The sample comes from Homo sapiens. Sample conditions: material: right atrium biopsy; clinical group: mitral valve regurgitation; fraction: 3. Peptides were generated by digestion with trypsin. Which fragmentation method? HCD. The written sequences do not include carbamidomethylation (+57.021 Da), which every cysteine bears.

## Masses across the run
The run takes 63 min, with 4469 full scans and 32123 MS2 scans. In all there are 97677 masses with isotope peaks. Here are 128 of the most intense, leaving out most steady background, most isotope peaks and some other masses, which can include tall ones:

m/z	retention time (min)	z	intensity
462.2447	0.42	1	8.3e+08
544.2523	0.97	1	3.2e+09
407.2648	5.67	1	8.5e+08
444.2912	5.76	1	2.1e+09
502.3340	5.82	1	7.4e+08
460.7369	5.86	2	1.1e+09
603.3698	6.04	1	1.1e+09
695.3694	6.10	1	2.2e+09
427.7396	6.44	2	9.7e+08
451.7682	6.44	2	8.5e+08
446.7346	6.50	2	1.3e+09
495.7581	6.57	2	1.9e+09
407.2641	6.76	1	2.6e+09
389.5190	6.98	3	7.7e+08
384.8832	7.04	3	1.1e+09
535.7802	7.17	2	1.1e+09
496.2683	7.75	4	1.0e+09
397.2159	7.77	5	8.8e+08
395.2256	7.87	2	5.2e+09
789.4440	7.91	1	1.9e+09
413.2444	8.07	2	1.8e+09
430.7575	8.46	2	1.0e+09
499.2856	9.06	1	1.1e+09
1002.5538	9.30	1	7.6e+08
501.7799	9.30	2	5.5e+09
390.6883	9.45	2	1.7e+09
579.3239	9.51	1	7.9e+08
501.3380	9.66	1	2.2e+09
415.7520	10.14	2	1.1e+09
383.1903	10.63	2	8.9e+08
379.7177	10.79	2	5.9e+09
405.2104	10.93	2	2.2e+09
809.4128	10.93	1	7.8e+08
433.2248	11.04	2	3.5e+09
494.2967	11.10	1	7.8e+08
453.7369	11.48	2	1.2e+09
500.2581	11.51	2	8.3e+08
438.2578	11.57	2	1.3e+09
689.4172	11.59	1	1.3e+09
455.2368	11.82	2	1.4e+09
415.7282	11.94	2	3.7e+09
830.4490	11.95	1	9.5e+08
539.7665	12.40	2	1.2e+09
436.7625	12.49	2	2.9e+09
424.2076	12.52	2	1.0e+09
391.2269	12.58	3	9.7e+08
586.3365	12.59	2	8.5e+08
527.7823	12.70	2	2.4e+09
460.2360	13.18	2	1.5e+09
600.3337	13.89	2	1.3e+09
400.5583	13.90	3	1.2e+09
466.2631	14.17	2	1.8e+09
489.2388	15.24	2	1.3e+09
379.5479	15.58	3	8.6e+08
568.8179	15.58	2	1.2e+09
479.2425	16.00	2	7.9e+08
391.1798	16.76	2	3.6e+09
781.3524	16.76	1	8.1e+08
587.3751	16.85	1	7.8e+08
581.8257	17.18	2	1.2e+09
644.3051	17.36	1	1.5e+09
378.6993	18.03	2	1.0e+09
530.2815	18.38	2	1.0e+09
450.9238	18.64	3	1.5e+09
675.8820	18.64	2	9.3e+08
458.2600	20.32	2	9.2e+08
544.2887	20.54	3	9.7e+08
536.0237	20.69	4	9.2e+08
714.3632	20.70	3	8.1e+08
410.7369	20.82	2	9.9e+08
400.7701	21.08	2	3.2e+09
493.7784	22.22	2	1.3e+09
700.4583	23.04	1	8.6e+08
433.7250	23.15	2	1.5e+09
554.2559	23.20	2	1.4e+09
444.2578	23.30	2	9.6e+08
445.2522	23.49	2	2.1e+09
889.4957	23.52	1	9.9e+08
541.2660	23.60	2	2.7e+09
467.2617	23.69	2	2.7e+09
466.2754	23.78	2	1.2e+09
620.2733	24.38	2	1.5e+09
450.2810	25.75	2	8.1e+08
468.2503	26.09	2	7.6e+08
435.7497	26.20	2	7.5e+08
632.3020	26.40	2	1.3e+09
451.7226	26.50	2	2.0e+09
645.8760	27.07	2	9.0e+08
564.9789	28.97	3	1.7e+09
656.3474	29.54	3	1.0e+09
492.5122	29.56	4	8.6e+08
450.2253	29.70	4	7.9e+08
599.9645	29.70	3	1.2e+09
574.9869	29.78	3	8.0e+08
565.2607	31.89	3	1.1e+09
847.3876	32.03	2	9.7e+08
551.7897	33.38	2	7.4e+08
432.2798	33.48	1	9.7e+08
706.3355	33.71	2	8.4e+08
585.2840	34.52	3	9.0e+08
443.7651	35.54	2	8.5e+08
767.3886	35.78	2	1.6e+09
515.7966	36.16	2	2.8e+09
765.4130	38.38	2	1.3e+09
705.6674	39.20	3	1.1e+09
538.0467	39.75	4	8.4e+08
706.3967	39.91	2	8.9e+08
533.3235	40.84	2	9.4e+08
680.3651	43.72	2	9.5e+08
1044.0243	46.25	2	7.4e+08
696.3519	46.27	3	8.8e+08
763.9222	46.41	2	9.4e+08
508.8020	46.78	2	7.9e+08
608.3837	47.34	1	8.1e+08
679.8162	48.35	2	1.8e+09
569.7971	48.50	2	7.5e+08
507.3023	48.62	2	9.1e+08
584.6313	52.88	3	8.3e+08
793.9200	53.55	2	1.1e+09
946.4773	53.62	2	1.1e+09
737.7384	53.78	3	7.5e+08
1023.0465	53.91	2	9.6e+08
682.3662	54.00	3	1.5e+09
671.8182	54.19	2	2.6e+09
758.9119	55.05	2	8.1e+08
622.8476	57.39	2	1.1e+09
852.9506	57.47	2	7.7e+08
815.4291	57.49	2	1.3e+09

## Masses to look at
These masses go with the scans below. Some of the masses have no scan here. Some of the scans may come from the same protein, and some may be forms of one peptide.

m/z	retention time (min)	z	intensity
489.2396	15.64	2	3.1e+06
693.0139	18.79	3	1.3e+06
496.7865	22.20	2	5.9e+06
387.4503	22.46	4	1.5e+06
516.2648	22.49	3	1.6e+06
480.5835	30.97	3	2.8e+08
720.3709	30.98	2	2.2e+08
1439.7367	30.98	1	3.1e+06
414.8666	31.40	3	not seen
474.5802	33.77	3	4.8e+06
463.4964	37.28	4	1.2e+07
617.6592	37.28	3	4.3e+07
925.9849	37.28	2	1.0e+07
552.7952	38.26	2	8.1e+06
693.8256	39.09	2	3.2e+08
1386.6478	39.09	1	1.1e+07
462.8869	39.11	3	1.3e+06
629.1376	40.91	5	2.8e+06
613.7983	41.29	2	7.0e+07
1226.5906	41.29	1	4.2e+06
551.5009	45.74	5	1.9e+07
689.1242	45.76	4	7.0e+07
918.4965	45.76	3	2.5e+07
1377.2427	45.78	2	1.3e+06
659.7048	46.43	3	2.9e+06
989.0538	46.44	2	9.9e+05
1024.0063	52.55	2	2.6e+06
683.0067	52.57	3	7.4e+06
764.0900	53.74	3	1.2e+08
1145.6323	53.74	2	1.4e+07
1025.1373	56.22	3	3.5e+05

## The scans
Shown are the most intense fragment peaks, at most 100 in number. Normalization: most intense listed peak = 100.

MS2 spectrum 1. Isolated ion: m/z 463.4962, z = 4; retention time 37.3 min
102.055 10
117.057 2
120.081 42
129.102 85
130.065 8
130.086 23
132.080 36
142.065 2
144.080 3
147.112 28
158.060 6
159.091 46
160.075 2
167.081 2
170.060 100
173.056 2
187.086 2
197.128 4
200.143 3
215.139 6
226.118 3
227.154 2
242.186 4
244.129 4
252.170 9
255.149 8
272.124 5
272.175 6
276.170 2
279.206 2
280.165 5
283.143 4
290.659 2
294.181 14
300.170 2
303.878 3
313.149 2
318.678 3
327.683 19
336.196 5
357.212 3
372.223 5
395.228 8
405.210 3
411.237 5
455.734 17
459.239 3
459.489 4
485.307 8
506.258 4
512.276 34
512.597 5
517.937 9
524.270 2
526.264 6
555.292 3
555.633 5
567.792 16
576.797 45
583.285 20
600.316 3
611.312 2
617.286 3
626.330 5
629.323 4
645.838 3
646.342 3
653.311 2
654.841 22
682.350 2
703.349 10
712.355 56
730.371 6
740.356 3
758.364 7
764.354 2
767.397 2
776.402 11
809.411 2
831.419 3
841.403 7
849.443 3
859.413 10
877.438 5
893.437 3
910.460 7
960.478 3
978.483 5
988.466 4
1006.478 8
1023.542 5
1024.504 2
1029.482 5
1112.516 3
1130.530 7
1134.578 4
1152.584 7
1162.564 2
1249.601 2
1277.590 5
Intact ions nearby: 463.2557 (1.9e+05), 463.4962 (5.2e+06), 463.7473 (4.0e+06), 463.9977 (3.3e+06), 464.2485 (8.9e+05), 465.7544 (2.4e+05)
Likeliest peptide: WLKDGVELTREETFK
Confidence: high, 99%
Protein: Myosin-binding protein C, cardiac-type (MYBPC3, Q14896)
Identified fragments: 129.102 (y1-H2O), 712.355 (y12++), 159.091 (Imm-W), 576.797 (y9++), 120.081 (Imm-F), 512.276 (y8++), 147.112 (y1), 130.086 (y1-NH3), 654.841 (y11++), 583.285 (b5-NH3), 455.734 (y7++), 567.792 (y9-H2O++), 294.181 (y2), 776.402 (y13++), 703.349 (y12-H2O++), 102.055 (Imm-E), 517.937 (y13+++), 395.228 (y3), 910.460 (y7), 1152.584 (y9), 272.175 (a2), 526.264 (b4-NH3), 215.139 (internal LT), 1023.542 (y8), 272.124 (internal DGV), 411.237 (b3-NH3), 555.633 (y14+++), 626.330 (y10++), 459.489 (parent-NH3++++ 13C), 506.258 (y4-H2O), 244.129 (internal KD), 1134.578 (y9-H2O), 242.186 (internal LK), 197.128 (internal LT-H2O), 357.212 (internal LKD), 459.239 (parent-NH3++++), 893.437 (y7-NH3), 600.316 (b5), 405.210 (y6++), 646.342 (y11-H2O++ 13C), 645.838 (y11-H2O++), 767.397 (y13-H2O++), 300.170 (b2), 524.270 (y4), 276.170 (y2-H2O), 682.350 (b6-NH3), 653.311 (y5), 809.411 (y6), 173.056 (internal DG)

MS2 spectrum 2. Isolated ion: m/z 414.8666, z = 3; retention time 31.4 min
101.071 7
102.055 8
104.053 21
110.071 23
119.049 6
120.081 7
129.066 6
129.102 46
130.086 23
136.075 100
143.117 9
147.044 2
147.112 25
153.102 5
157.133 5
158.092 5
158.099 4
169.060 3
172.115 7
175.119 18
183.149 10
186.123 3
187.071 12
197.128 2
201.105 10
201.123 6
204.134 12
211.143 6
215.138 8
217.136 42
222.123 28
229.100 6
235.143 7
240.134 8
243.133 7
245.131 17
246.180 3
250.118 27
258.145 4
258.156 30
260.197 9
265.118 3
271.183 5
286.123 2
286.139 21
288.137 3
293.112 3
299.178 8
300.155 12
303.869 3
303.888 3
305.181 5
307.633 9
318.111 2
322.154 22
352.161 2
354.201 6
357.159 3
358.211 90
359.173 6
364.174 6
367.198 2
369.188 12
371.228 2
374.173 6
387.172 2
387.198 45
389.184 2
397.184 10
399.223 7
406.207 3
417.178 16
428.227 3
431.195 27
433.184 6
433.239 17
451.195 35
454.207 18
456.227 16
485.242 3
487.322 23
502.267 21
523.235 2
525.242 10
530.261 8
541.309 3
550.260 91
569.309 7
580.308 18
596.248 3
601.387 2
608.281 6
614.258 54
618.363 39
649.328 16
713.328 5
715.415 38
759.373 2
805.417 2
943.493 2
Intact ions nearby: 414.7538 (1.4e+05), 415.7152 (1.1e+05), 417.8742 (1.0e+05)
Likeliest peptide: MIEGVVYEM[Oxidation]R
Confidence: high, 99%
Protein: Myosin-binding protein C, cardiac-type (MYBPC3, Q14896)
Identified fragments: 136.075 (Imm-Y), 550.260 (y4-CH4SO), 614.258 (y4), 387.198 (y3-CH4SO), 217.136 (a2), 451.195 (y3), 258.156 (y2-CH4SO), 431.195 (b4), 322.154 (y2), 104.053 (Imm-M), 286.139 (internal EGV), 502.267 (a5), 175.119 (y1), 245.131 (b2), 649.328 (y5-CH4SO), 300.155 (internal IEG), 307.633 (y4++), 530.261 (b5), 102.055 (Imm-E), 399.223 (internal IEGV), 374.173 (b3), 433.184 (y3-H2O), 713.328 (y5), 158.092 (y1-NH3), 596.248 (y4-H2O), 805.417 (y7-CH4SO)

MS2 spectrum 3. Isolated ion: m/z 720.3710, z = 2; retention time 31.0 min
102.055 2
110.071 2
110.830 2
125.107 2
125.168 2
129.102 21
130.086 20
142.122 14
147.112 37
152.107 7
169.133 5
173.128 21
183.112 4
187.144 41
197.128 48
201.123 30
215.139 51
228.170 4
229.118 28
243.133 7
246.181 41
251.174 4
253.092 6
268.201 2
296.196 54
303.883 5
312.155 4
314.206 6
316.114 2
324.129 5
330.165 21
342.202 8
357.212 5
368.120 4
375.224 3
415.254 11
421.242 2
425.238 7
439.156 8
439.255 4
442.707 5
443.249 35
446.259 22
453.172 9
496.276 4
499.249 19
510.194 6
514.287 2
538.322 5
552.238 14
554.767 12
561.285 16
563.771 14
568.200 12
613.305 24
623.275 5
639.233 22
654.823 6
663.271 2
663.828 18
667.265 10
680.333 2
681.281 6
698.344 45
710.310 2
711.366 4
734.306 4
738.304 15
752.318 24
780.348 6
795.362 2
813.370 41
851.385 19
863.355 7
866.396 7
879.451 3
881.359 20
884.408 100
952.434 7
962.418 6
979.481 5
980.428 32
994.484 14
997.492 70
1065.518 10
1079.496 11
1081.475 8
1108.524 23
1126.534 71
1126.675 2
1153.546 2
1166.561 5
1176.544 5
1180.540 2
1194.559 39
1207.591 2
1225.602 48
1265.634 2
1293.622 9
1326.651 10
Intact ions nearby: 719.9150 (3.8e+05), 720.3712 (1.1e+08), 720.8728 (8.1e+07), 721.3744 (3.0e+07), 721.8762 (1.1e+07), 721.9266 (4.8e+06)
Likeliest peptide: LTVELADHDAEVK
Confidence: high, 99%
Protein: Myosin-binding protein C, cardiac-type (MYBPC3, Q14896)
Identified fragments: 884.408 (y8), 1126.534 (y10), 997.492 (y9), 296.196 (b3-H2O), 215.139 (b2), 197.128 (b2-H2O), 1225.602 (y11), 698.344 (y6), 187.144 (a2), 246.181 (y2), 813.370 (y7), 1194.559 (b11), 147.112 (y1), 443.249 (b4), 201.123 (internal TV), 229.118 (internal VE), 613.305 (y11++), 1108.524 (y10-H2O), 446.259 (y4), 330.165 (internal TVE), 173.128 (internal TV-CO), 129.102 (y1-H2O), 130.086 (y1-NH3), 499.249 (y9++), 663.828 (y12++), 561.285 (y5), 994.484 (b9), 563.771 (y10++), 554.767 (y10-H2O++), 415.254 (a4), 1065.518 (b10), 1326.651 (y12), 453.172 (internal HDAE), 1293.622 (b12), 439.156 (internal ADHD), 342.202 (internal VEL), 866.396 (y8-H2O), 425.238 (b4-H2O), 243.133 (internal EL), 253.092 (internal DH), 314.206 (b3), 654.823 (y12-H2O++), 357.212 (y3-H2O), 979.481 (y9-H2O), 538.322 (b5-H2O), 1166.561 (a11), 442.707 (y8++), 1176.544 (b11-H2O), 324.129 (internal ADH), 228.170 (y2-H2O), 312.155 (internal TVE-H2O), 183.112 (internal TV-H2O), 368.120 (internal DHD), 711.366 (parent-H2O++), 879.451 (b8), 375.224 (y3), 1207.591 (y11-H2O), 795.362 (y7-H2O), 102.055 (Imm-E), 316.114 (internal DAE), 1265.634 (a12), 110.071 (Imm-H), 680.333 (y6-H2O)

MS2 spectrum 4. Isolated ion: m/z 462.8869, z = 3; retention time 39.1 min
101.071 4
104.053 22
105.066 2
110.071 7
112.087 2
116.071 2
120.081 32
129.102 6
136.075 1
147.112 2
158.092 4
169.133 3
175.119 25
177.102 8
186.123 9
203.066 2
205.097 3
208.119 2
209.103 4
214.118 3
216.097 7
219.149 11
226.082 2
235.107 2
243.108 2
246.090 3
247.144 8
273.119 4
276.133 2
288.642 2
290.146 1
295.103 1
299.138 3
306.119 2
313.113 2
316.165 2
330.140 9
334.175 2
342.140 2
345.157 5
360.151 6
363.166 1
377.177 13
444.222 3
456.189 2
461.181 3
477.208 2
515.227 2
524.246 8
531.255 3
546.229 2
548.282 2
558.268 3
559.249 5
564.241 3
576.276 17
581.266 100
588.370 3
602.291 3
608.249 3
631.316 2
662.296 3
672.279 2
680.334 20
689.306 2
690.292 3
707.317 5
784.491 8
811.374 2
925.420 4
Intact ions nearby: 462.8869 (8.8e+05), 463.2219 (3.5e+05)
Likeliest peptide: VFSQNMVGFSDR
Confidence: high, 99%
Protein: Myosin-binding protein C, cardiac-type (MYBPC3, Q14896)
Identified fragments: 581.266 (y5), 120.081 (Imm-F), 175.119 (y1), 104.053 (Imm-M), 680.334 (y6), 576.276 (b5), 377.177 (y3), 219.149 (a2), 330.140 (internal SQN), 177.102 (internal GF-CO), 524.246 (y4), 247.144 (b2), 216.097 (internal SQ), 360.151 (y3-NH3), 345.157 (internal NMV), 707.317 (b6), 559.249 (b5-NH3), 158.092 (y1-NH3), 101.071 (Imm-Q), 925.420 (y8), 273.119 (y2-NH3), 564.241 (y5-NH3), 205.097 (internal GF), 558.268 (b5-H2O), 444.222 (b4-H2O), 461.181 (internal SQNM), 690.292 (b6-NH3), 246.090 (internal NM), 243.108 (internal QN), 477.208 (internal FSQN), 548.282 (a5), 203.066 (internal SD), 235.107 (internal FS), 811.374 (y7), 334.175 (b3), 112.087 (Imm-R-NH3), 316.165 (b3-H2O), 689.306 (b6-H2O), 290.146 (y2), 363.166 (internal FSQ)

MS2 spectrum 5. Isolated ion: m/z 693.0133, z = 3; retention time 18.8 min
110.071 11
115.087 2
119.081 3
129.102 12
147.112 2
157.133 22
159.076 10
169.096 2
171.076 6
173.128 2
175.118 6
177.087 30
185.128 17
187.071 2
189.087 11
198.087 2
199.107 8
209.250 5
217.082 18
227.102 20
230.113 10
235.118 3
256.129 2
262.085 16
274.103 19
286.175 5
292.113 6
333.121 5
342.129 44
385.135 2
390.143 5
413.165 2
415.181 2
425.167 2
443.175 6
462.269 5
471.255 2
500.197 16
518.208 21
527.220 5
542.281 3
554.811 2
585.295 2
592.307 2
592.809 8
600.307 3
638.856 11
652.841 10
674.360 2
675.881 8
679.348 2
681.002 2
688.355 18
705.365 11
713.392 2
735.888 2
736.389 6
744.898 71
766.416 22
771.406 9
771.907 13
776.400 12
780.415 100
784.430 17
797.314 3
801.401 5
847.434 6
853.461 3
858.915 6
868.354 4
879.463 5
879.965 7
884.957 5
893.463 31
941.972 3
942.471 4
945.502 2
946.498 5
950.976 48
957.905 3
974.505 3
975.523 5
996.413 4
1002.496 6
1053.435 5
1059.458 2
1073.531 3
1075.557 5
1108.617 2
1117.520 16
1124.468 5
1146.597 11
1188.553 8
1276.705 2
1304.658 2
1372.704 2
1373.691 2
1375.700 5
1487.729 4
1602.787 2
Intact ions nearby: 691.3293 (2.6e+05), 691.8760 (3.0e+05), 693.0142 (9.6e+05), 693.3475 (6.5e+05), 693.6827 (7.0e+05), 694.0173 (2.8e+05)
Likeliest peptide: AITQGNKAPARPAPDAPEDTG
Confidence: high, 99%
Protein: Myosin-binding protein C, cardiac-type (MYBPC3, Q14896)
Identified fragments: 780.415 (b16++), 744.898 (b15++), 950.976 (b19++), 342.129 (internal PED), 893.463 (b18++), 177.087 (y2), 157.133 (a2), 766.416 (b8-H2O), 518.208 (y5), 227.102 (internal PE), 274.103 (y3-H2O), 217.082 (internal DT), 784.430 (b8), 185.128 (b2), 500.197 (y5-H2O), 771.907 (b16-NH3++), 638.856 (b13++), 189.087 (internal DT-CO), 230.113 (internal TQ), 159.076 (y2-H2O), 771.406 (b16-H2O++), 199.107 (internal PE-CO), 443.175 (internal PEDT), 292.113 (y3), 736.389 (b15-NH3++), 286.175 (b3), 884.957 (b18-NH3++), 942.471 (b19-NH3++), 941.972 (b19-H2O++), 413.165 (internal DAPE), 187.071 (internal DA), 713.392 (b7), 554.811 (b11++), 1276.705 (b13), 169.096 (internal AP), 1108.617 (b11), 585.295 (b6), 735.888 (b15-H2O++), 471.255 (b5)

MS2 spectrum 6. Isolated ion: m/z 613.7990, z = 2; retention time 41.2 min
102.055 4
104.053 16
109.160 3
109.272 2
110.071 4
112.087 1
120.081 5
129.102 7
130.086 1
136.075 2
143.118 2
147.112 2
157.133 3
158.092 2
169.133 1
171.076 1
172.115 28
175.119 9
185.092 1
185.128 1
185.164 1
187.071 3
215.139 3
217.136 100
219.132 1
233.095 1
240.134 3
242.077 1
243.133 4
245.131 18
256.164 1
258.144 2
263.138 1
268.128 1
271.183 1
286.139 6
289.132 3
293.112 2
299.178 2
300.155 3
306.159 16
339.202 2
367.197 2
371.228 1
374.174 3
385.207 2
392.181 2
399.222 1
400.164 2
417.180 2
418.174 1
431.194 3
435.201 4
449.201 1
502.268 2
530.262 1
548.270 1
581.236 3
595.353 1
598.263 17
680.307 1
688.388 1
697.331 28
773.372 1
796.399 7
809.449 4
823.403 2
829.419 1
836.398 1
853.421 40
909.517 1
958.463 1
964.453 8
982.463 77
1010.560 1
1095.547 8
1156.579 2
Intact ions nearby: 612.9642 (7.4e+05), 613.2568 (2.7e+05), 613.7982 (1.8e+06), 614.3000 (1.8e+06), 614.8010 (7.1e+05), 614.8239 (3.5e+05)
Relative to scan 2, the neutral mass is about 15.99 Da lighter. Shared peaks include scan 2's b2, b3, b4, b5 and y1. Shifted by that mass: that scan's y2 to 306.159, y3 to 435.201, y4 to 598.263, y5 to 697.331.
Likeliest peptide: MIEGVVYEMR
Confidence: high, 99%
Protein: Myosin-binding protein C, cardiac-type (MYBPC3, Q14896)
Identified fragments: 217.136 (a2), 982.463 (y8), 853.421 (y7), 697.331 (y5), 245.131 (b2), 598.263 (y4), 306.159 (y2), 104.053 (Imm-M), 175.119 (y1), 964.453 (y8-H2O), 1095.547 (y9), 796.399 (y6), 286.139 (internal EGV), 435.201 (y3), 243.133 (internal IE), 102.055 (Imm-E), 215.139 (internal IE-CO), 187.071 (internal EG), 289.132 (y2-NH3), 581.236 (y4-NH3), 431.194 (b4), 300.155 (internal IEG), 374.174 (b3), 158.092 (y1-NH3), 293.112 (internal YE), 136.075 (Imm-Y), 502.268 (a5), 385.207 (internal EGVV), 392.181 (internal VYE), 268.128 (internal EGV-H2O), 256.164 (internal GVV), 418.174 (y3-NH3), 263.138 (internal VY), 530.262 (b5), 680.307 (y5-NH3), 399.222 (internal IEGV), 112.087 (Imm-R-NH3), 836.398 (y7-NH3)

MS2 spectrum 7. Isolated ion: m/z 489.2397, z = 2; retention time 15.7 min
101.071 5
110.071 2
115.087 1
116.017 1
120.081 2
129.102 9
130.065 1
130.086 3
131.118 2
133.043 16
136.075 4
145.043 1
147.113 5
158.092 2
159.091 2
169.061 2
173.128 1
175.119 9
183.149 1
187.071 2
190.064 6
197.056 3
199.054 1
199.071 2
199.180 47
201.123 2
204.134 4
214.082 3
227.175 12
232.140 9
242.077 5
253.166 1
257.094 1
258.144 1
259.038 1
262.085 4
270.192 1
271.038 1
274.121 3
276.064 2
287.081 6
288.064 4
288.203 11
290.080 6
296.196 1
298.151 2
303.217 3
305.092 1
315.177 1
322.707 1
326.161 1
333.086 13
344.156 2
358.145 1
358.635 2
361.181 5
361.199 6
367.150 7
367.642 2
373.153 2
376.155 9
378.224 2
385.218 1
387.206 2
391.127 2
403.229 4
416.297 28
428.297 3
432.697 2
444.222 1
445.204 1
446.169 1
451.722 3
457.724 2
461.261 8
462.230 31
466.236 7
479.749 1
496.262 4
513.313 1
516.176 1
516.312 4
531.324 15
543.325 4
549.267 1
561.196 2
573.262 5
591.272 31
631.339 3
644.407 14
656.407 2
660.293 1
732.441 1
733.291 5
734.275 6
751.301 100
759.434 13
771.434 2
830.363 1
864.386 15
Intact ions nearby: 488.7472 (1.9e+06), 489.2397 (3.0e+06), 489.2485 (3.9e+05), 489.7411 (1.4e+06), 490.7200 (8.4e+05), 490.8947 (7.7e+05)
Likeliest peptide: LLCETEGR
Confidence: high, 99%
Protein: Myosin-binding protein C, cardiac-type (MYBPC3, Q14896)
Identified fragments: 751.301 (y6), 199.180 (a2), 462.230 (y4), 591.272 (y5), 133.043 (Imm-C(cam)), 864.386 (y7), 227.175 (b2), 232.140 (y2), 175.119 (y1), 376.155 (y6++), 367.150 (y6-H2O++), 290.080 (internal CE), 734.275 (y6-NH3), 361.181 (y3), 573.262 (y5-H2O), 733.291 (y6-H2O), 262.085 (internal CE-CO), 274.121 (internal LC), 387.206 (b3), 432.697 (y7++), 367.642 (y6-NH3++), 158.092 (y1-NH3), 391.127 (internal CET), 344.156 (y3-NH3), 187.071 (internal EG), 169.061 (internal EG-H2O), 444.222 (y4-H2O), 445.204 (y4-NH3)

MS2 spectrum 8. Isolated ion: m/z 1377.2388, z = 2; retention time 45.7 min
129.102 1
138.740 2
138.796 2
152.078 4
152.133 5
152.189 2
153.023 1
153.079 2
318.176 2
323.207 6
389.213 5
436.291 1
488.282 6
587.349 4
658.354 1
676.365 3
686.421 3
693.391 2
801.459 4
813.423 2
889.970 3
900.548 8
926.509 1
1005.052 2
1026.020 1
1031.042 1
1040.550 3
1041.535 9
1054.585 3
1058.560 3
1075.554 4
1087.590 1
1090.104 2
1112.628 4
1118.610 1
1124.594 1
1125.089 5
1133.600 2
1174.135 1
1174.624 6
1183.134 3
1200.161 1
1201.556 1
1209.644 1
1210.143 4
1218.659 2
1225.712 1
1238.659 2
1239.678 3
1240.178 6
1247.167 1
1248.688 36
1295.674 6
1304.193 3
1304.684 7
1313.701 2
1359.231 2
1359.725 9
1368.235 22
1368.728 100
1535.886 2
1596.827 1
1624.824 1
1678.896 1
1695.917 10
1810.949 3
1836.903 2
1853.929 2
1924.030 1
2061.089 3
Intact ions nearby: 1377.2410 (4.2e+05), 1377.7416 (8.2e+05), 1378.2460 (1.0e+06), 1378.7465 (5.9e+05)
Likeliest peptide: QEPPKIHLDCPGRIPDTIVVVAGNK
Confidence: high, 99%
Protein: Myosin-binding protein C, cardiac-type (MYBPC3, Q14896)
Identified fragments: 1368.728 (parent-NH3++), 1248.688 (y23++), 1368.235 (parent-H2O++), 1695.917 (y16), 1041.535 (b9-NH3), 900.548 (y9), 1304.684 (b24++ 13C), 1174.624 (b21-NH3++), 488.282 (y5), 1240.178 (y23-NH3++), 1295.674 (b24-NH3++), 323.207 (internal PPK), 389.213 (y4), 1125.089 (b20-NH3++), 587.349 (y6), 1210.143 (b22-NH3++), 1112.628 (y11), 1075.554 (b19-NH3++), 1058.560 (b9), 686.421 (y7), 2061.089 (y19), 1239.678 (y23-H2O++), 676.365 (b6-NH3), 1040.550 (b9-H2O), 1304.193 (b24++), 1183.134 (b21++), 1810.949 (y17), 1535.886 (y15), 1853.929 (b16), 1836.903 (b16-NH3), 318.176 (y3), 693.391 (b6), 1218.659 (b22++), 813.423 (b7-NH3), 1133.600 (b20++), 1238.659 (b23-NH3++), 1209.644 (b22-H2O++), 1924.030 (y18), 436.291 (internal PPKI), 1624.824 (b14-NH3), 129.102 (y1-H2O), 926.509 (b8-NH3), 1087.590 (y20++), 1026.020 (b18-NH3++), 1201.556 (b10-NH3), 1174.135 (b21-H2O++), 1247.167 (b23++), 1200.161 (y22++), 1225.712 (y12), 1678.896 (y16-NH3), 1031.042 (y19++), 1124.594 (b20-H2O++)

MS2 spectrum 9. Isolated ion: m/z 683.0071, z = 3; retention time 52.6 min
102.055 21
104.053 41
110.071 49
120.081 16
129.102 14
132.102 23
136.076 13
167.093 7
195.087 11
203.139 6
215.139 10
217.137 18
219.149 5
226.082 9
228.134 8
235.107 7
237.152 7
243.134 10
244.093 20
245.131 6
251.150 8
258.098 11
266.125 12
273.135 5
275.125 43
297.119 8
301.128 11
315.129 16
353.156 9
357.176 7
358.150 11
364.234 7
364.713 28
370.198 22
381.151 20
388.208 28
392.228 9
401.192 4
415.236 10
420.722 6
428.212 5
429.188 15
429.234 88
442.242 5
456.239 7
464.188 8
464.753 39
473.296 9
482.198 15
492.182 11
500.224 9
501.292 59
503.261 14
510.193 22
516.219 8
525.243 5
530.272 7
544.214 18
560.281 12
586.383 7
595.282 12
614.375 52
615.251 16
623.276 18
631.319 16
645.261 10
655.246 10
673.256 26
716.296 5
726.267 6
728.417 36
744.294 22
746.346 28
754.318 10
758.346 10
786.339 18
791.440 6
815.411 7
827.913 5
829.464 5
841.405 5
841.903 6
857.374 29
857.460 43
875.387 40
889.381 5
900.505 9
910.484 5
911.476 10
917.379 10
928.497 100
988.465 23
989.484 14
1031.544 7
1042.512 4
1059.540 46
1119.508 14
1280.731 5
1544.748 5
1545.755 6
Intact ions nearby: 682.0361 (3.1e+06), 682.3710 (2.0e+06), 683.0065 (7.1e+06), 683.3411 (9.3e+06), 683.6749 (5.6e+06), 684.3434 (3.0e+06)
Likeliest peptide: HHLIINEAMLEDAGHYAL
Confidence: high, 99%
Protein: Myosin-binding protein C, cardiac-type (MYBPC3, Q14896)
Identified fragments: 928.497 (b8), 429.234 (b7++), 501.292 (b4), 614.375 (b5), 110.071 (Imm-H), 1059.540 (b9), 275.125 (b2), 857.460 (b7), 104.053 (Imm-M), 875.387 (y8), 464.753 (b8++), 728.417 (b6), 857.374 (y8-H2O), 364.713 (b6++), 746.346 (y7), 388.208 (b3), 988.465 (y9), 132.102 (y1), 370.198 (b3-H2O), 102.055 (Imm-E), 244.093 (internal NE), 381.151 (internal DAGH), 217.137 (internal ML-CO), 631.319 (y6), 315.129 (internal NEA), 429.188 (y8-H2O++), 1119.508 (y10), 503.261 (y4), 136.076 (Imm-Y), 560.281 (y5), 266.125 (internal AGH), 358.150 (internal GHY), 301.128 (internal HY), 195.087 (internal GH), 911.476 (b8-NH3), 215.139 (internal LE-CO), 243.134 (internal LE), 900.505 (a8), 473.296 (a4), 226.082 (internal NE-H2O), 251.150 (b4++), 297.119 (internal NEA-H2O), 228.134 (internal IN), 364.234 (internal HLI), 456.239 (b8-NH3++), 530.272 (b9++), 357.176 (internal INE), 167.093 (internal GH-CO), 235.107 (internal YA), 1031.544 (a9), 586.383 (a5), 420.722 (b7-NH3++), 245.131 (internal ML), 841.903 (b15++ 13C), 203.139 (y2), 1545.755 (b14 13C), 829.464 (a7), 273.135 (internal HY-CO), 841.405 (b15++), 428.212 (internal INEA), 910.484 (b8-H2O), 1544.748 (b14), 1042.512 (b9-NH3)

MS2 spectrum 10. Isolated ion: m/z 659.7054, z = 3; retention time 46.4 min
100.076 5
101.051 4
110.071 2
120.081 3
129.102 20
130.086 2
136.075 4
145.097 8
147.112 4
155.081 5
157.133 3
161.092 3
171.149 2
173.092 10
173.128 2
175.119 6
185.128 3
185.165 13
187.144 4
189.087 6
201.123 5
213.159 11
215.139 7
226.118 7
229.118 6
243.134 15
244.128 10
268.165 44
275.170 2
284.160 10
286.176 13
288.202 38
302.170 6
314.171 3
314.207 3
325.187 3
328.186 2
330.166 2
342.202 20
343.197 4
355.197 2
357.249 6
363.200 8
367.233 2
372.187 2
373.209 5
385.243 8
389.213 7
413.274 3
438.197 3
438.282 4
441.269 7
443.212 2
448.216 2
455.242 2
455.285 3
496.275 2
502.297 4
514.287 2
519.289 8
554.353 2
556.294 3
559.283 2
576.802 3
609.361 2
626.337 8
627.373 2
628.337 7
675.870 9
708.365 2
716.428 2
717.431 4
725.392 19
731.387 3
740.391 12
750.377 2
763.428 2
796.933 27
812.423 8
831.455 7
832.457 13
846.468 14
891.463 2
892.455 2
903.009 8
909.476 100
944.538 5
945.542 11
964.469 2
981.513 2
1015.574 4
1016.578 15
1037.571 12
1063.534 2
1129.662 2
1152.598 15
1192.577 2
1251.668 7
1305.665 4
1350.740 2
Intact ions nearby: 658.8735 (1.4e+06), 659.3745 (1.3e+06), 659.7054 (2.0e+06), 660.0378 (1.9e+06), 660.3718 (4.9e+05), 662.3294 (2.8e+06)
Likeliest peptide: ATLVLQ[Deamidated]VVDKPSPPQDLR
Confidence: high, 99%
Protein: Myosin-binding protein C, cardiac-type (MYBPC3, Q14896)
Identified fragments: 909.476 (y8), 268.165 (b3-H2O), 288.202 (y2), 796.933 (y14++), 342.202 (internal VLQ[Deamidated]), 725.392 (y6), 243.134 (internal LQ[Deamidated]), 1152.598 (y10), 846.468 (y15++), 185.165 (internal LV-CO), 286.176 (b3), 1037.571 (y9), 740.391 (y13++), 213.159 (internal LV), 244.128 (internal DK), 173.092 (b2), 675.870 (y12++), 626.337 (y11++), 385.243 (b4), 519.289 (y9++), 363.200 (y6++), 145.097 (a2), 812.423 (y7), 903.009 (y16++), 1251.668 (y11), 441.269 (internal VLQ[Deamidated]V), 628.337 (y5), 226.118 (internal PQ), 215.139 (internal TL), 357.249 (a4), 175.119 (y1), 229.118 (internal Q[Deamidated]V), 155.081 (b2-H2O), 201.123 (internal Q[Deamidated]V-CO), 187.144 (internal TL-CO), 343.197 (internal VDK), 731.387 (y13-H2O++), 314.171 (internal VVD), 455.285 (internal LVLQ[Deamidated]), 576.802 (y10++), 314.207 (internal TLV), 438.197 (internal PPQD), 455.242 (y8++), 443.212 (internal Q[Deamidated]VVD), 367.233 (b4-H2O), 891.463 (y8-H2O), 609.361 (b6-H2O), 1350.740 (y12), 708.365 (y6-NH3), 627.373 (b6), 328.186 (internal Q[Deamidated]VV), 892.455 (y8-NH3)

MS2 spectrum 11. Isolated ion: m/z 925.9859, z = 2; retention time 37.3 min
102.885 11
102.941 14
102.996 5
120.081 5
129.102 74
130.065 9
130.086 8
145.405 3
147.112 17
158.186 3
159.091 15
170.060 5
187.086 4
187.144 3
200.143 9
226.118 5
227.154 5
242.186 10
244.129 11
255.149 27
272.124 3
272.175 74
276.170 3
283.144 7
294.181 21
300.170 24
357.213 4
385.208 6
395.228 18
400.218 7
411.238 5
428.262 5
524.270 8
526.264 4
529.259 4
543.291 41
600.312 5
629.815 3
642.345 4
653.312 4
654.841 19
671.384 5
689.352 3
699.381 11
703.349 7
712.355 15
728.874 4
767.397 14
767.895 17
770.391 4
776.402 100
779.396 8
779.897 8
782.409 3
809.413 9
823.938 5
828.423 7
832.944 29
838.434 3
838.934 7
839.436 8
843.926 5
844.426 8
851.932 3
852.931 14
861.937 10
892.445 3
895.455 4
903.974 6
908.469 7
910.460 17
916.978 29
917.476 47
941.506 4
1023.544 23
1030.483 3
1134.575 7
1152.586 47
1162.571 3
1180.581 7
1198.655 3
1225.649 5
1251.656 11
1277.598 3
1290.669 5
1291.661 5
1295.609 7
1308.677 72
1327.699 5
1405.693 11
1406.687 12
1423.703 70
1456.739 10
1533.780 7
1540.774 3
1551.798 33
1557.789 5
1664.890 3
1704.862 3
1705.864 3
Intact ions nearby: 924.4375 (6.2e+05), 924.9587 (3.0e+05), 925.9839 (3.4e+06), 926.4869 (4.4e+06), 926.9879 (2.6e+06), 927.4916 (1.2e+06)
Same neutral mass as scan 1, at another charge and at about the same time. The peaks in common include that scan's y5, y6, y7, y8, y9, y11++, y12++ and y13++.
Likeliest peptide: WLKDGVELTREETFK
Confidence: high, 99%
Protein: Myosin-binding protein C, cardiac-type (MYBPC3, Q14896)
Identified fragments: 776.402 (y13++), 272.175 (a2), 129.102 (y1-H2O), 1308.677 (y11), 1423.703 (y12), 1152.586 (y9), 917.476 (parent-NH3++), 543.291 (b4), 1551.798 (y13), 832.944 (y14++), 916.978 (parent-H2O++), 300.170 (b2), 1023.544 (y8), 294.181 (y2), 654.841 (y11++), 395.228 (y3), 910.460 (y7), 767.895 (y13-NH3++), 147.112 (y1), 159.091 (Imm-W), 712.355 (y12++), 852.931 (b14++), 767.397 (y13-H2O++), 1406.687 (y12-NH3), 1405.693 (y12-H2O), 244.129 (internal KD), 1251.656 (y10), 699.381 (b6), 1456.739 (b12), 242.186 (internal LK), 809.413 (y6), 779.897 (b13++ 13C), 130.086 (y1-NH3), 524.270 (y4), 779.396 (b13++), 844.426 (b14-H2O++ 13C), 1533.780 (y13-H2O), 703.349 (y12-H2O++), 1134.575 (y9-H2O), 828.423 (b7), 400.218 (internal KDGV), 671.384 (a6), 411.238 (b3-NH3), 1557.789 (b13), 1327.699 (b11), 428.262 (b3), 843.926 (b14-H2O++), 1291.661 (y11-NH3), 823.938 (y14-H2O++), 120.081 (Imm-F), 1290.669 (y11-H2O), 600.312 (b5), 728.874 (b12++), 653.312 (y5), 770.391 (b13-H2O++), 526.264 (b4-NH3), 941.506 (b8), 357.213 (internal LKD), 1705.864 (b14 13C), 1540.774 (b13-NH3), 1198.655 (b10), 276.170 (y2-H2O), 892.445 (y7-H2O), 1704.862 (b14), 272.124 (internal DGV), 1664.890 (y14)

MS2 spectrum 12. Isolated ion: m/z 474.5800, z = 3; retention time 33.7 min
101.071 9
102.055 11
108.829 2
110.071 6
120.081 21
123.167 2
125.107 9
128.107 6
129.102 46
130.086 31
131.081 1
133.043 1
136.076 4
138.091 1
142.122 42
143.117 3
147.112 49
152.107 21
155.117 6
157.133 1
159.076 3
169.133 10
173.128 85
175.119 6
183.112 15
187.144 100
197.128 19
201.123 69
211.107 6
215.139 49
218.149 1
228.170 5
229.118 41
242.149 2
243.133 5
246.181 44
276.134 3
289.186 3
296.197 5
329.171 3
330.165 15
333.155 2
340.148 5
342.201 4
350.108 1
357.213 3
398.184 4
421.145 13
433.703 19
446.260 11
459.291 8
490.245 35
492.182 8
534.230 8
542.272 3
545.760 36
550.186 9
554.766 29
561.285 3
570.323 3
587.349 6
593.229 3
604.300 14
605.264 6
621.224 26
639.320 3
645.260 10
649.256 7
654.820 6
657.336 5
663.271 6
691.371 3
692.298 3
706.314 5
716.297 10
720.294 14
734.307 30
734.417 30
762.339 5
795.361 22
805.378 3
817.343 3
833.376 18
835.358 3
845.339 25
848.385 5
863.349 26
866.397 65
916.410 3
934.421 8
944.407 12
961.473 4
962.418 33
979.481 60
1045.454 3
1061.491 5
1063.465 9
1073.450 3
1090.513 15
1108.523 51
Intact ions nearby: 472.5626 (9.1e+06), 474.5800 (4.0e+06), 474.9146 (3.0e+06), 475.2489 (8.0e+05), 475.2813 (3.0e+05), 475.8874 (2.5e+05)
Compared with scan 3, the neutral mass is about 18.01 Da lighter. Shared peaks include scan 3's b2, y1, y2, y4 and y5. Moved by the same mass, divided by the ion's charge: that scan's y7 to 795.361, y8 to 866.397, y8++ to 433.703, y9 to 979.481, y9++ to 490.245.
Likeliest peptide: LTVELAD[Dehydrated]HDAEVK
Confidence: medium, 80%
Lower-ranked matches: LTVELADHD[Dehydrated]AEVK, very low, 5%
The doubt is over which residue is modified.
Protein: Myosin-binding protein C, cardiac-type (MYBPC3, Q14896)
Identified fragments, assuming the first: 187.144 (a2), 173.128 (internal TV-CO), 201.123 (internal TV), 866.397 (y8), 979.481 (y9), 1108.523 (y10), 147.112 (y1), 215.139 (b2), 129.102 (y1-H2O), 246.181 (y2), 229.118 (internal VE), 545.760 (y10-H2O++), 490.245 (y9++), 130.086 (y1-NH3), 554.766 (y10++), 795.361 (y7), 197.128 (b2-H2O), 433.703 (y8++), 183.112 (internal TV-H2O), 1090.513 (y10-H2O), 330.165 (internal TVE), 604.300 (y11++), 421.145 (internal AD[Dehydrated]HD), 446.260 (y4), 102.055 (Imm-E), 211.107 (internal VE-H2O), 654.820 (y12++), 110.071 (Imm-H), 228.170 (y2-H2O), 243.133 (internal EL), 296.197 (b3-H2O), 848.385 (y8-H2O), 342.201 (internal VEL), 961.473 (y9-H2O), 398.184 (y7++), 561.285 (y5), 357.213 (y3-H2O), 350.108 (internal D[Dehydrated]HD)

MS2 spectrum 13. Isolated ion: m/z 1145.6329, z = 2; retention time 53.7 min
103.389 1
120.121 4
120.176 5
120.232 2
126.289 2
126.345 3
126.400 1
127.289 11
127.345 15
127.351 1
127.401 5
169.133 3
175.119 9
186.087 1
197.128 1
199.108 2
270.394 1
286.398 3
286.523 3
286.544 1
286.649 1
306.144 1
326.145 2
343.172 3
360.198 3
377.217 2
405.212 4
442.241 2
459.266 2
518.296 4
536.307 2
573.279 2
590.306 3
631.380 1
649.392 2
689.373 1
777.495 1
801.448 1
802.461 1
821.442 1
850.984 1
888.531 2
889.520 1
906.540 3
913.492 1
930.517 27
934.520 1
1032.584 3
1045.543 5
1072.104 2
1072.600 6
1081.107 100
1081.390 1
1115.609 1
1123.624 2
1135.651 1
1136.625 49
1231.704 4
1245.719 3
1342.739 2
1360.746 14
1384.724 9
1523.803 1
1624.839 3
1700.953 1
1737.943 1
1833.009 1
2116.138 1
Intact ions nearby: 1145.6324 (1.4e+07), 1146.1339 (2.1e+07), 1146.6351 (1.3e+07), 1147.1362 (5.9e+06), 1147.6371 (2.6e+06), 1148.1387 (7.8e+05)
Likeliest peptide: EPPVLITRPLEDQLVMVGQR
Confidence: high, 99%
Protein: Myosin-binding protein C, cardiac-type (MYBPC3, Q14896)
Identified fragments: 1081.107 (y19++), 1136.625 (parent-H2O++), 930.517 (y8), 1360.746 (b12), 1384.724 (y12), 175.119 (y1), 1072.600 (y19-NH3++), 1045.543 (y9), 518.296 (b5-H2O), 405.212 (b4-H2O), 906.540 (b8), 169.133 (internal PV-CO), 1032.584 (y18++), 343.172 (y3-NH3), 360.198 (y3), 1245.719 (b11), 1624.839 (y14-NH3), 590.306 (y5), 442.241 (y4-NH3), 1342.739 (b12-H2O), 649.392 (b6), 536.307 (b5), 459.266 (y4), 199.108 (a2), 1072.104 (y19-H2O++), 573.279 (y5-NH3), 888.531 (b8-H2O), 1700.953 (b15), 913.492 (y8-NH3), 306.144 (b3-H2O), 631.380 (b6-H2O), 889.520 (b8-NH3), 2116.138 (b19), 197.128 (internal PV), 802.461 (y7), 934.520 (y16++), 1737.943 (y15-NH3), 801.448 (b14++), 850.984 (b15++), 1523.803 (y13-NH3), 689.373 (y6), 821.442 (y14++), 186.087 (internal GQ)

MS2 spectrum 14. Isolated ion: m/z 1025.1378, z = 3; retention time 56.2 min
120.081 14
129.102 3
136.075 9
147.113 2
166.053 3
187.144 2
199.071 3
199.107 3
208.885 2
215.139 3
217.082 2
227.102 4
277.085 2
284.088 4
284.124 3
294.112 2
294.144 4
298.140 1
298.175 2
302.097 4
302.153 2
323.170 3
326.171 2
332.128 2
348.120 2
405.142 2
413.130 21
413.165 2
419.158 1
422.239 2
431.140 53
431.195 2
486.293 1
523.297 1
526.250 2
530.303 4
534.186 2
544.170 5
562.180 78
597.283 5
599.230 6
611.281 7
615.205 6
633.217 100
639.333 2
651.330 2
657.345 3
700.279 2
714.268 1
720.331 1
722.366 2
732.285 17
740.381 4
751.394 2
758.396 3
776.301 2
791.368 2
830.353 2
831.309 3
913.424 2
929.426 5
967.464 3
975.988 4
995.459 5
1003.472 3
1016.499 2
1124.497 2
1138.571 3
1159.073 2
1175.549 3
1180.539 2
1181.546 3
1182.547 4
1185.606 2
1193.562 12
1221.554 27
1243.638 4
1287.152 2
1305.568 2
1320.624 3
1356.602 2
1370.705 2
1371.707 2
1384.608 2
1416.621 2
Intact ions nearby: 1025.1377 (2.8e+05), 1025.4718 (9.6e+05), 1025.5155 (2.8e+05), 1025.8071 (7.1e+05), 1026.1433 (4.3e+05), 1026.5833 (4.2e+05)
Likeliest peptide: LTIDDVTPADEADYSFVPEGFACNLS[Formyl]AK
Confidence: very low, 30%
Lower-ranked matches: LTIDDVTPADEADYSFVPEGFACNLSAK[Formyl], very low, 5%; another sequence or form, medium, 65%
The doubt is over which residue is modified.
Protein: Myosin-binding protein C, cardiac-type (MYBPC3, Q14896), if the peptide is right
Identified fragments, assuming the first: 1221.554 (y11), 120.081 (Imm-F), 136.075 (Imm-Y), 611.281 (y11++), 995.459 (y9), 740.381 (b7-H2O), 657.345 (b6), 215.139 (b2), 1320.624 (y12), 129.102 (y1-H2O), 758.396 (b7), 1124.497 (y10), 1356.602 (b13), 791.368 (y7), 187.144 (a2), 147.113 (y1), 639.333 (b6-H2O), 720.331 (y6)

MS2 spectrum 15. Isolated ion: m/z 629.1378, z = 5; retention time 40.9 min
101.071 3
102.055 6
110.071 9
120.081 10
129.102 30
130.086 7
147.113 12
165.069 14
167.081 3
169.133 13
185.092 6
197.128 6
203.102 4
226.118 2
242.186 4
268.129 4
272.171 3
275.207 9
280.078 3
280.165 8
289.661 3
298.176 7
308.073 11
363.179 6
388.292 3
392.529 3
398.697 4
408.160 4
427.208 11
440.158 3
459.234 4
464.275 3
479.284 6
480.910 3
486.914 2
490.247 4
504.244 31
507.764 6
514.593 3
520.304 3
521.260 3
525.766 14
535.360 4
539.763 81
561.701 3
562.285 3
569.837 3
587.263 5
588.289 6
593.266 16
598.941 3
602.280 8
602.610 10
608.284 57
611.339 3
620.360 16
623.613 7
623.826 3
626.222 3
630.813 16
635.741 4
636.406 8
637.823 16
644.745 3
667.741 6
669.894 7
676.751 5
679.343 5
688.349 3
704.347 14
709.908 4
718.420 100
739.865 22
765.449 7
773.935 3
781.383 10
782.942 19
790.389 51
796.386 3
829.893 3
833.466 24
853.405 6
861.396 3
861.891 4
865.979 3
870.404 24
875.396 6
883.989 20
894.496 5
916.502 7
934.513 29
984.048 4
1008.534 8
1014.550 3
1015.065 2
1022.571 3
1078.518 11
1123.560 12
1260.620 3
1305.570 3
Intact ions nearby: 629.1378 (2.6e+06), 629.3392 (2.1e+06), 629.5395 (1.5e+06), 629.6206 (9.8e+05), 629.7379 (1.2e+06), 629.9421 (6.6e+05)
Likeliest peptide: VRAHNM[Oxidation]AGPGAPVTTTEPVTVQEILQRPR
Confidence: high, 99%
Protein: Myosin-binding protein C, cardiac-type (MYBPC3, Q14896)
Identified fragments: 718.420 (y12++), 539.763 (b11++), 504.244 (b10++), 934.513 (y16++), 833.466 (y14++), 883.989 (y15++), 782.942 (y13++), 620.360 (y10++), 637.823 (b13++), 169.133 (internal PV-CO), 427.208 (b8++), 1078.518 (b11), 120.081 (b2-NH3++), 110.071 (Imm-H), 280.165 (internal PVT-H2O), 669.894 (y11++), 298.176 (internal PVT), 197.128 (internal PV), 479.284 (y12+++), 102.055 (Imm-E), 588.289 (b12++), 853.405 (b8), 363.179 (b6++), 185.092 (internal TT-H2O), 679.343 (b14-H2O++), 398.697 (b7++), 984.048 (y17++), 709.908 (y12-NH3++), 459.234 (b14+++), 203.102 (internal TT), 464.275 (b4), 520.304 (y8++), 392.529 (b12+++), 688.349 (b14++), 289.661 (b5++), 569.837 (y9++), 1022.571 (y8-NH3), 101.071 (Imm-Q), 773.935 (y13-H2O++), 796.386 (b7), 272.171 (y2), 226.118 (internal AGP)

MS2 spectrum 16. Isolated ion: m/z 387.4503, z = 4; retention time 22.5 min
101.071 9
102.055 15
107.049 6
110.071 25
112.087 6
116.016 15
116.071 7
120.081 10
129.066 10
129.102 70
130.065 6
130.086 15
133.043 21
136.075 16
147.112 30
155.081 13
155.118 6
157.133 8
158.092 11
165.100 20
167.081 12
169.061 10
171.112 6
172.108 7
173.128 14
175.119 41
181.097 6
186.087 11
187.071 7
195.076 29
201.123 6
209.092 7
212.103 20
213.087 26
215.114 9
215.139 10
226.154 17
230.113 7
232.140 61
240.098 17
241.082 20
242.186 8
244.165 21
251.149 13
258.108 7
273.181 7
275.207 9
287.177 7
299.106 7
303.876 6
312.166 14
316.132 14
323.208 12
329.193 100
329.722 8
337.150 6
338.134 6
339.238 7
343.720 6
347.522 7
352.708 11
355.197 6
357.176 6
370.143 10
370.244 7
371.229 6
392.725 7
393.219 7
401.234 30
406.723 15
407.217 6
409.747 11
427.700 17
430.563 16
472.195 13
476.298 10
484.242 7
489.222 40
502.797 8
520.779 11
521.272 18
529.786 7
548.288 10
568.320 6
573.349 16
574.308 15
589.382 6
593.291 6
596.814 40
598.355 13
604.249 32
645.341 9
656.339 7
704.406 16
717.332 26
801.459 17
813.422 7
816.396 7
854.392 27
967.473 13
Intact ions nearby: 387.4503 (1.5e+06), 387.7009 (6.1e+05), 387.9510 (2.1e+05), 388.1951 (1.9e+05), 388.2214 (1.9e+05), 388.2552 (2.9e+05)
Relative to scan 8, this peptide measures about 1206.69 Da lighter. Moved by the same mass: that scan's y15 to 329.193 (y3 here), y16 to 489.222 (y4 here), y17 to 604.249 (y5 here), y18 to 717.332 (y6 here), y19 to 854.392 (y7 here).
Likeliest peptide: QEPPKIHLDCPGR
Confidence: high, 99%
Protein: Myosin-binding protein C, cardiac-type (MYBPC3, Q14896)
Identified fragments: 329.193 (y3), 232.140 (y2), 175.119 (y1), 596.814 (y10++), 489.222 (y4), 604.249 (y5), 854.392 (y7), 717.332 (y6), 110.071 (Imm-H), 133.043 (Imm-C(cam)), 241.082 (b2-NH3), 165.100 (y3++), 521.272 (b9-NH3++), 427.700 (y7++), 226.154 (internal PK), 240.098 (b2-H2O), 704.406 (internal PKIHLD), 430.563 (y11+++), 573.349 (internal PPKIH), 406.723 (b7-H2O++), 102.055 (Imm-E), 312.166 (y3-NH3), 472.195 (y4-NH3), 251.149 (internal IH), 967.473 (y8), 155.081 (internal PG), 323.208 (internal PPK), 520.779 (b9-H2O++), 158.092 (y1-NH3), 548.288 (y9++), 476.298 (internal PKIH), 101.071 (a1), 215.114 (y2-NH3), 645.341 (y11++), 242.186 (internal KI), 813.422 (b7-NH3), 230.113 (a2), 339.238 (internal PKI), 529.786 (b9++), 484.242 (y8++), 258.108 (b2), 112.087 (Imm-R-NH3), 407.217 (b7-NH3++), 589.382 (internal PKIHL), 337.150 (b3-H2O), 338.134 (b3-NH3)

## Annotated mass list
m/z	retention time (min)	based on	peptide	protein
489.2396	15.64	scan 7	LLCETEGR	MYBPC3
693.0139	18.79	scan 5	AITQGNKAPARPAPDAPEDTG	MYBPC3
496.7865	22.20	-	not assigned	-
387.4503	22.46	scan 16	QEPPKIHLDCPGR	MYBPC3
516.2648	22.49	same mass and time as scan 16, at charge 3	QEPPKIHLDCPGR	MYBPC3
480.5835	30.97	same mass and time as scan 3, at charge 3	LTVELADHDAEVK	MYBPC3
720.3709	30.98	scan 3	LTVELADHDAEVK	MYBPC3
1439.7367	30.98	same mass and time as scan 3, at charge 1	LTVELADHDAEVK	MYBPC3
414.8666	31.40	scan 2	MIEGVVYEM[Oxidation]R	MYBPC3
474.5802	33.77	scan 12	LTVELAD[Dehydrated]HDAEVK (site uncertain)	MYBPC3
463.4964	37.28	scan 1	WLKDGVELTREETFK	MYBPC3
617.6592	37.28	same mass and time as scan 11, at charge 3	WLKDGVELTREETFK	MYBPC3
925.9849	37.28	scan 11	WLKDGVELTREETFK	MYBPC3
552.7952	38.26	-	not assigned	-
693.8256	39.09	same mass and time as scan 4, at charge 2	VFSQNMVGFSDR	MYBPC3
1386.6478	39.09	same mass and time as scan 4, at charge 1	VFSQNMVGFSDR	MYBPC3
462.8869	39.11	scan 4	VFSQNMVGFSDR	MYBPC3
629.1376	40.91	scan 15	VRAHNM[Oxidation]AGPGAPVTTTEPVTVQEILQRPR	MYBPC3
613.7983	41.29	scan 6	MIEGVVYEMR	MYBPC3
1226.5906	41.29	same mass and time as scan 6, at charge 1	MIEGVVYEMR	MYBPC3
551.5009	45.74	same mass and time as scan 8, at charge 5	QEPPKIHLDCPGRIPDTIVVVAGNK	MYBPC3
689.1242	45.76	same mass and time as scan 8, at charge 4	QEPPKIHLDCPGRIPDTIVVVAGNK	MYBPC3
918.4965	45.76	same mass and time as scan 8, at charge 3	QEPPKIHLDCPGRIPDTIVVVAGNK	MYBPC3
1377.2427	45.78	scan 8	QEPPKIHLDCPGRIPDTIVVVAGNK	MYBPC3
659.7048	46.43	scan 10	ATLVLQ[Deamidated]VVDKPSPPQDLR	MYBPC3
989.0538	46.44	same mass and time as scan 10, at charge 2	ATLVLQ[Deamidated]VVDKPSPPQDLR	MYBPC3
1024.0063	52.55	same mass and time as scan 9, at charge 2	HHLIINEAMLEDAGHYAL	MYBPC3
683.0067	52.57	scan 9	HHLIINEAMLEDAGHYAL	MYBPC3
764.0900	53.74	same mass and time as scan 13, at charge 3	EPPVLITRPLEDQLVMVGQR	MYBPC3
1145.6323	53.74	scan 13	EPPVLITRPLEDQLVMVGQR	MYBPC3
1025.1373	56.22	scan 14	LTIDDVTPADEADYSFVPEGFACNLS[Formyl]AK (only a guess)	MYBPC3, if the peptide is right

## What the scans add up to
- Scans 1, 2, 3, 4, 5, 6, 7, 8, 9, 10, 11, 12, 13, 15 and 16: 12 peptides of Myosin-binding protein C, cardiac-type (MYBPC3, Q14896). These scans cover residues 383-395, 451-470, 486-500, 510-527, 642-666, 686-706, 717-724, 836-845, 944-972, 1056-1073 and 1139-1150 of its 1274 residues. Scan 14 may belong here too.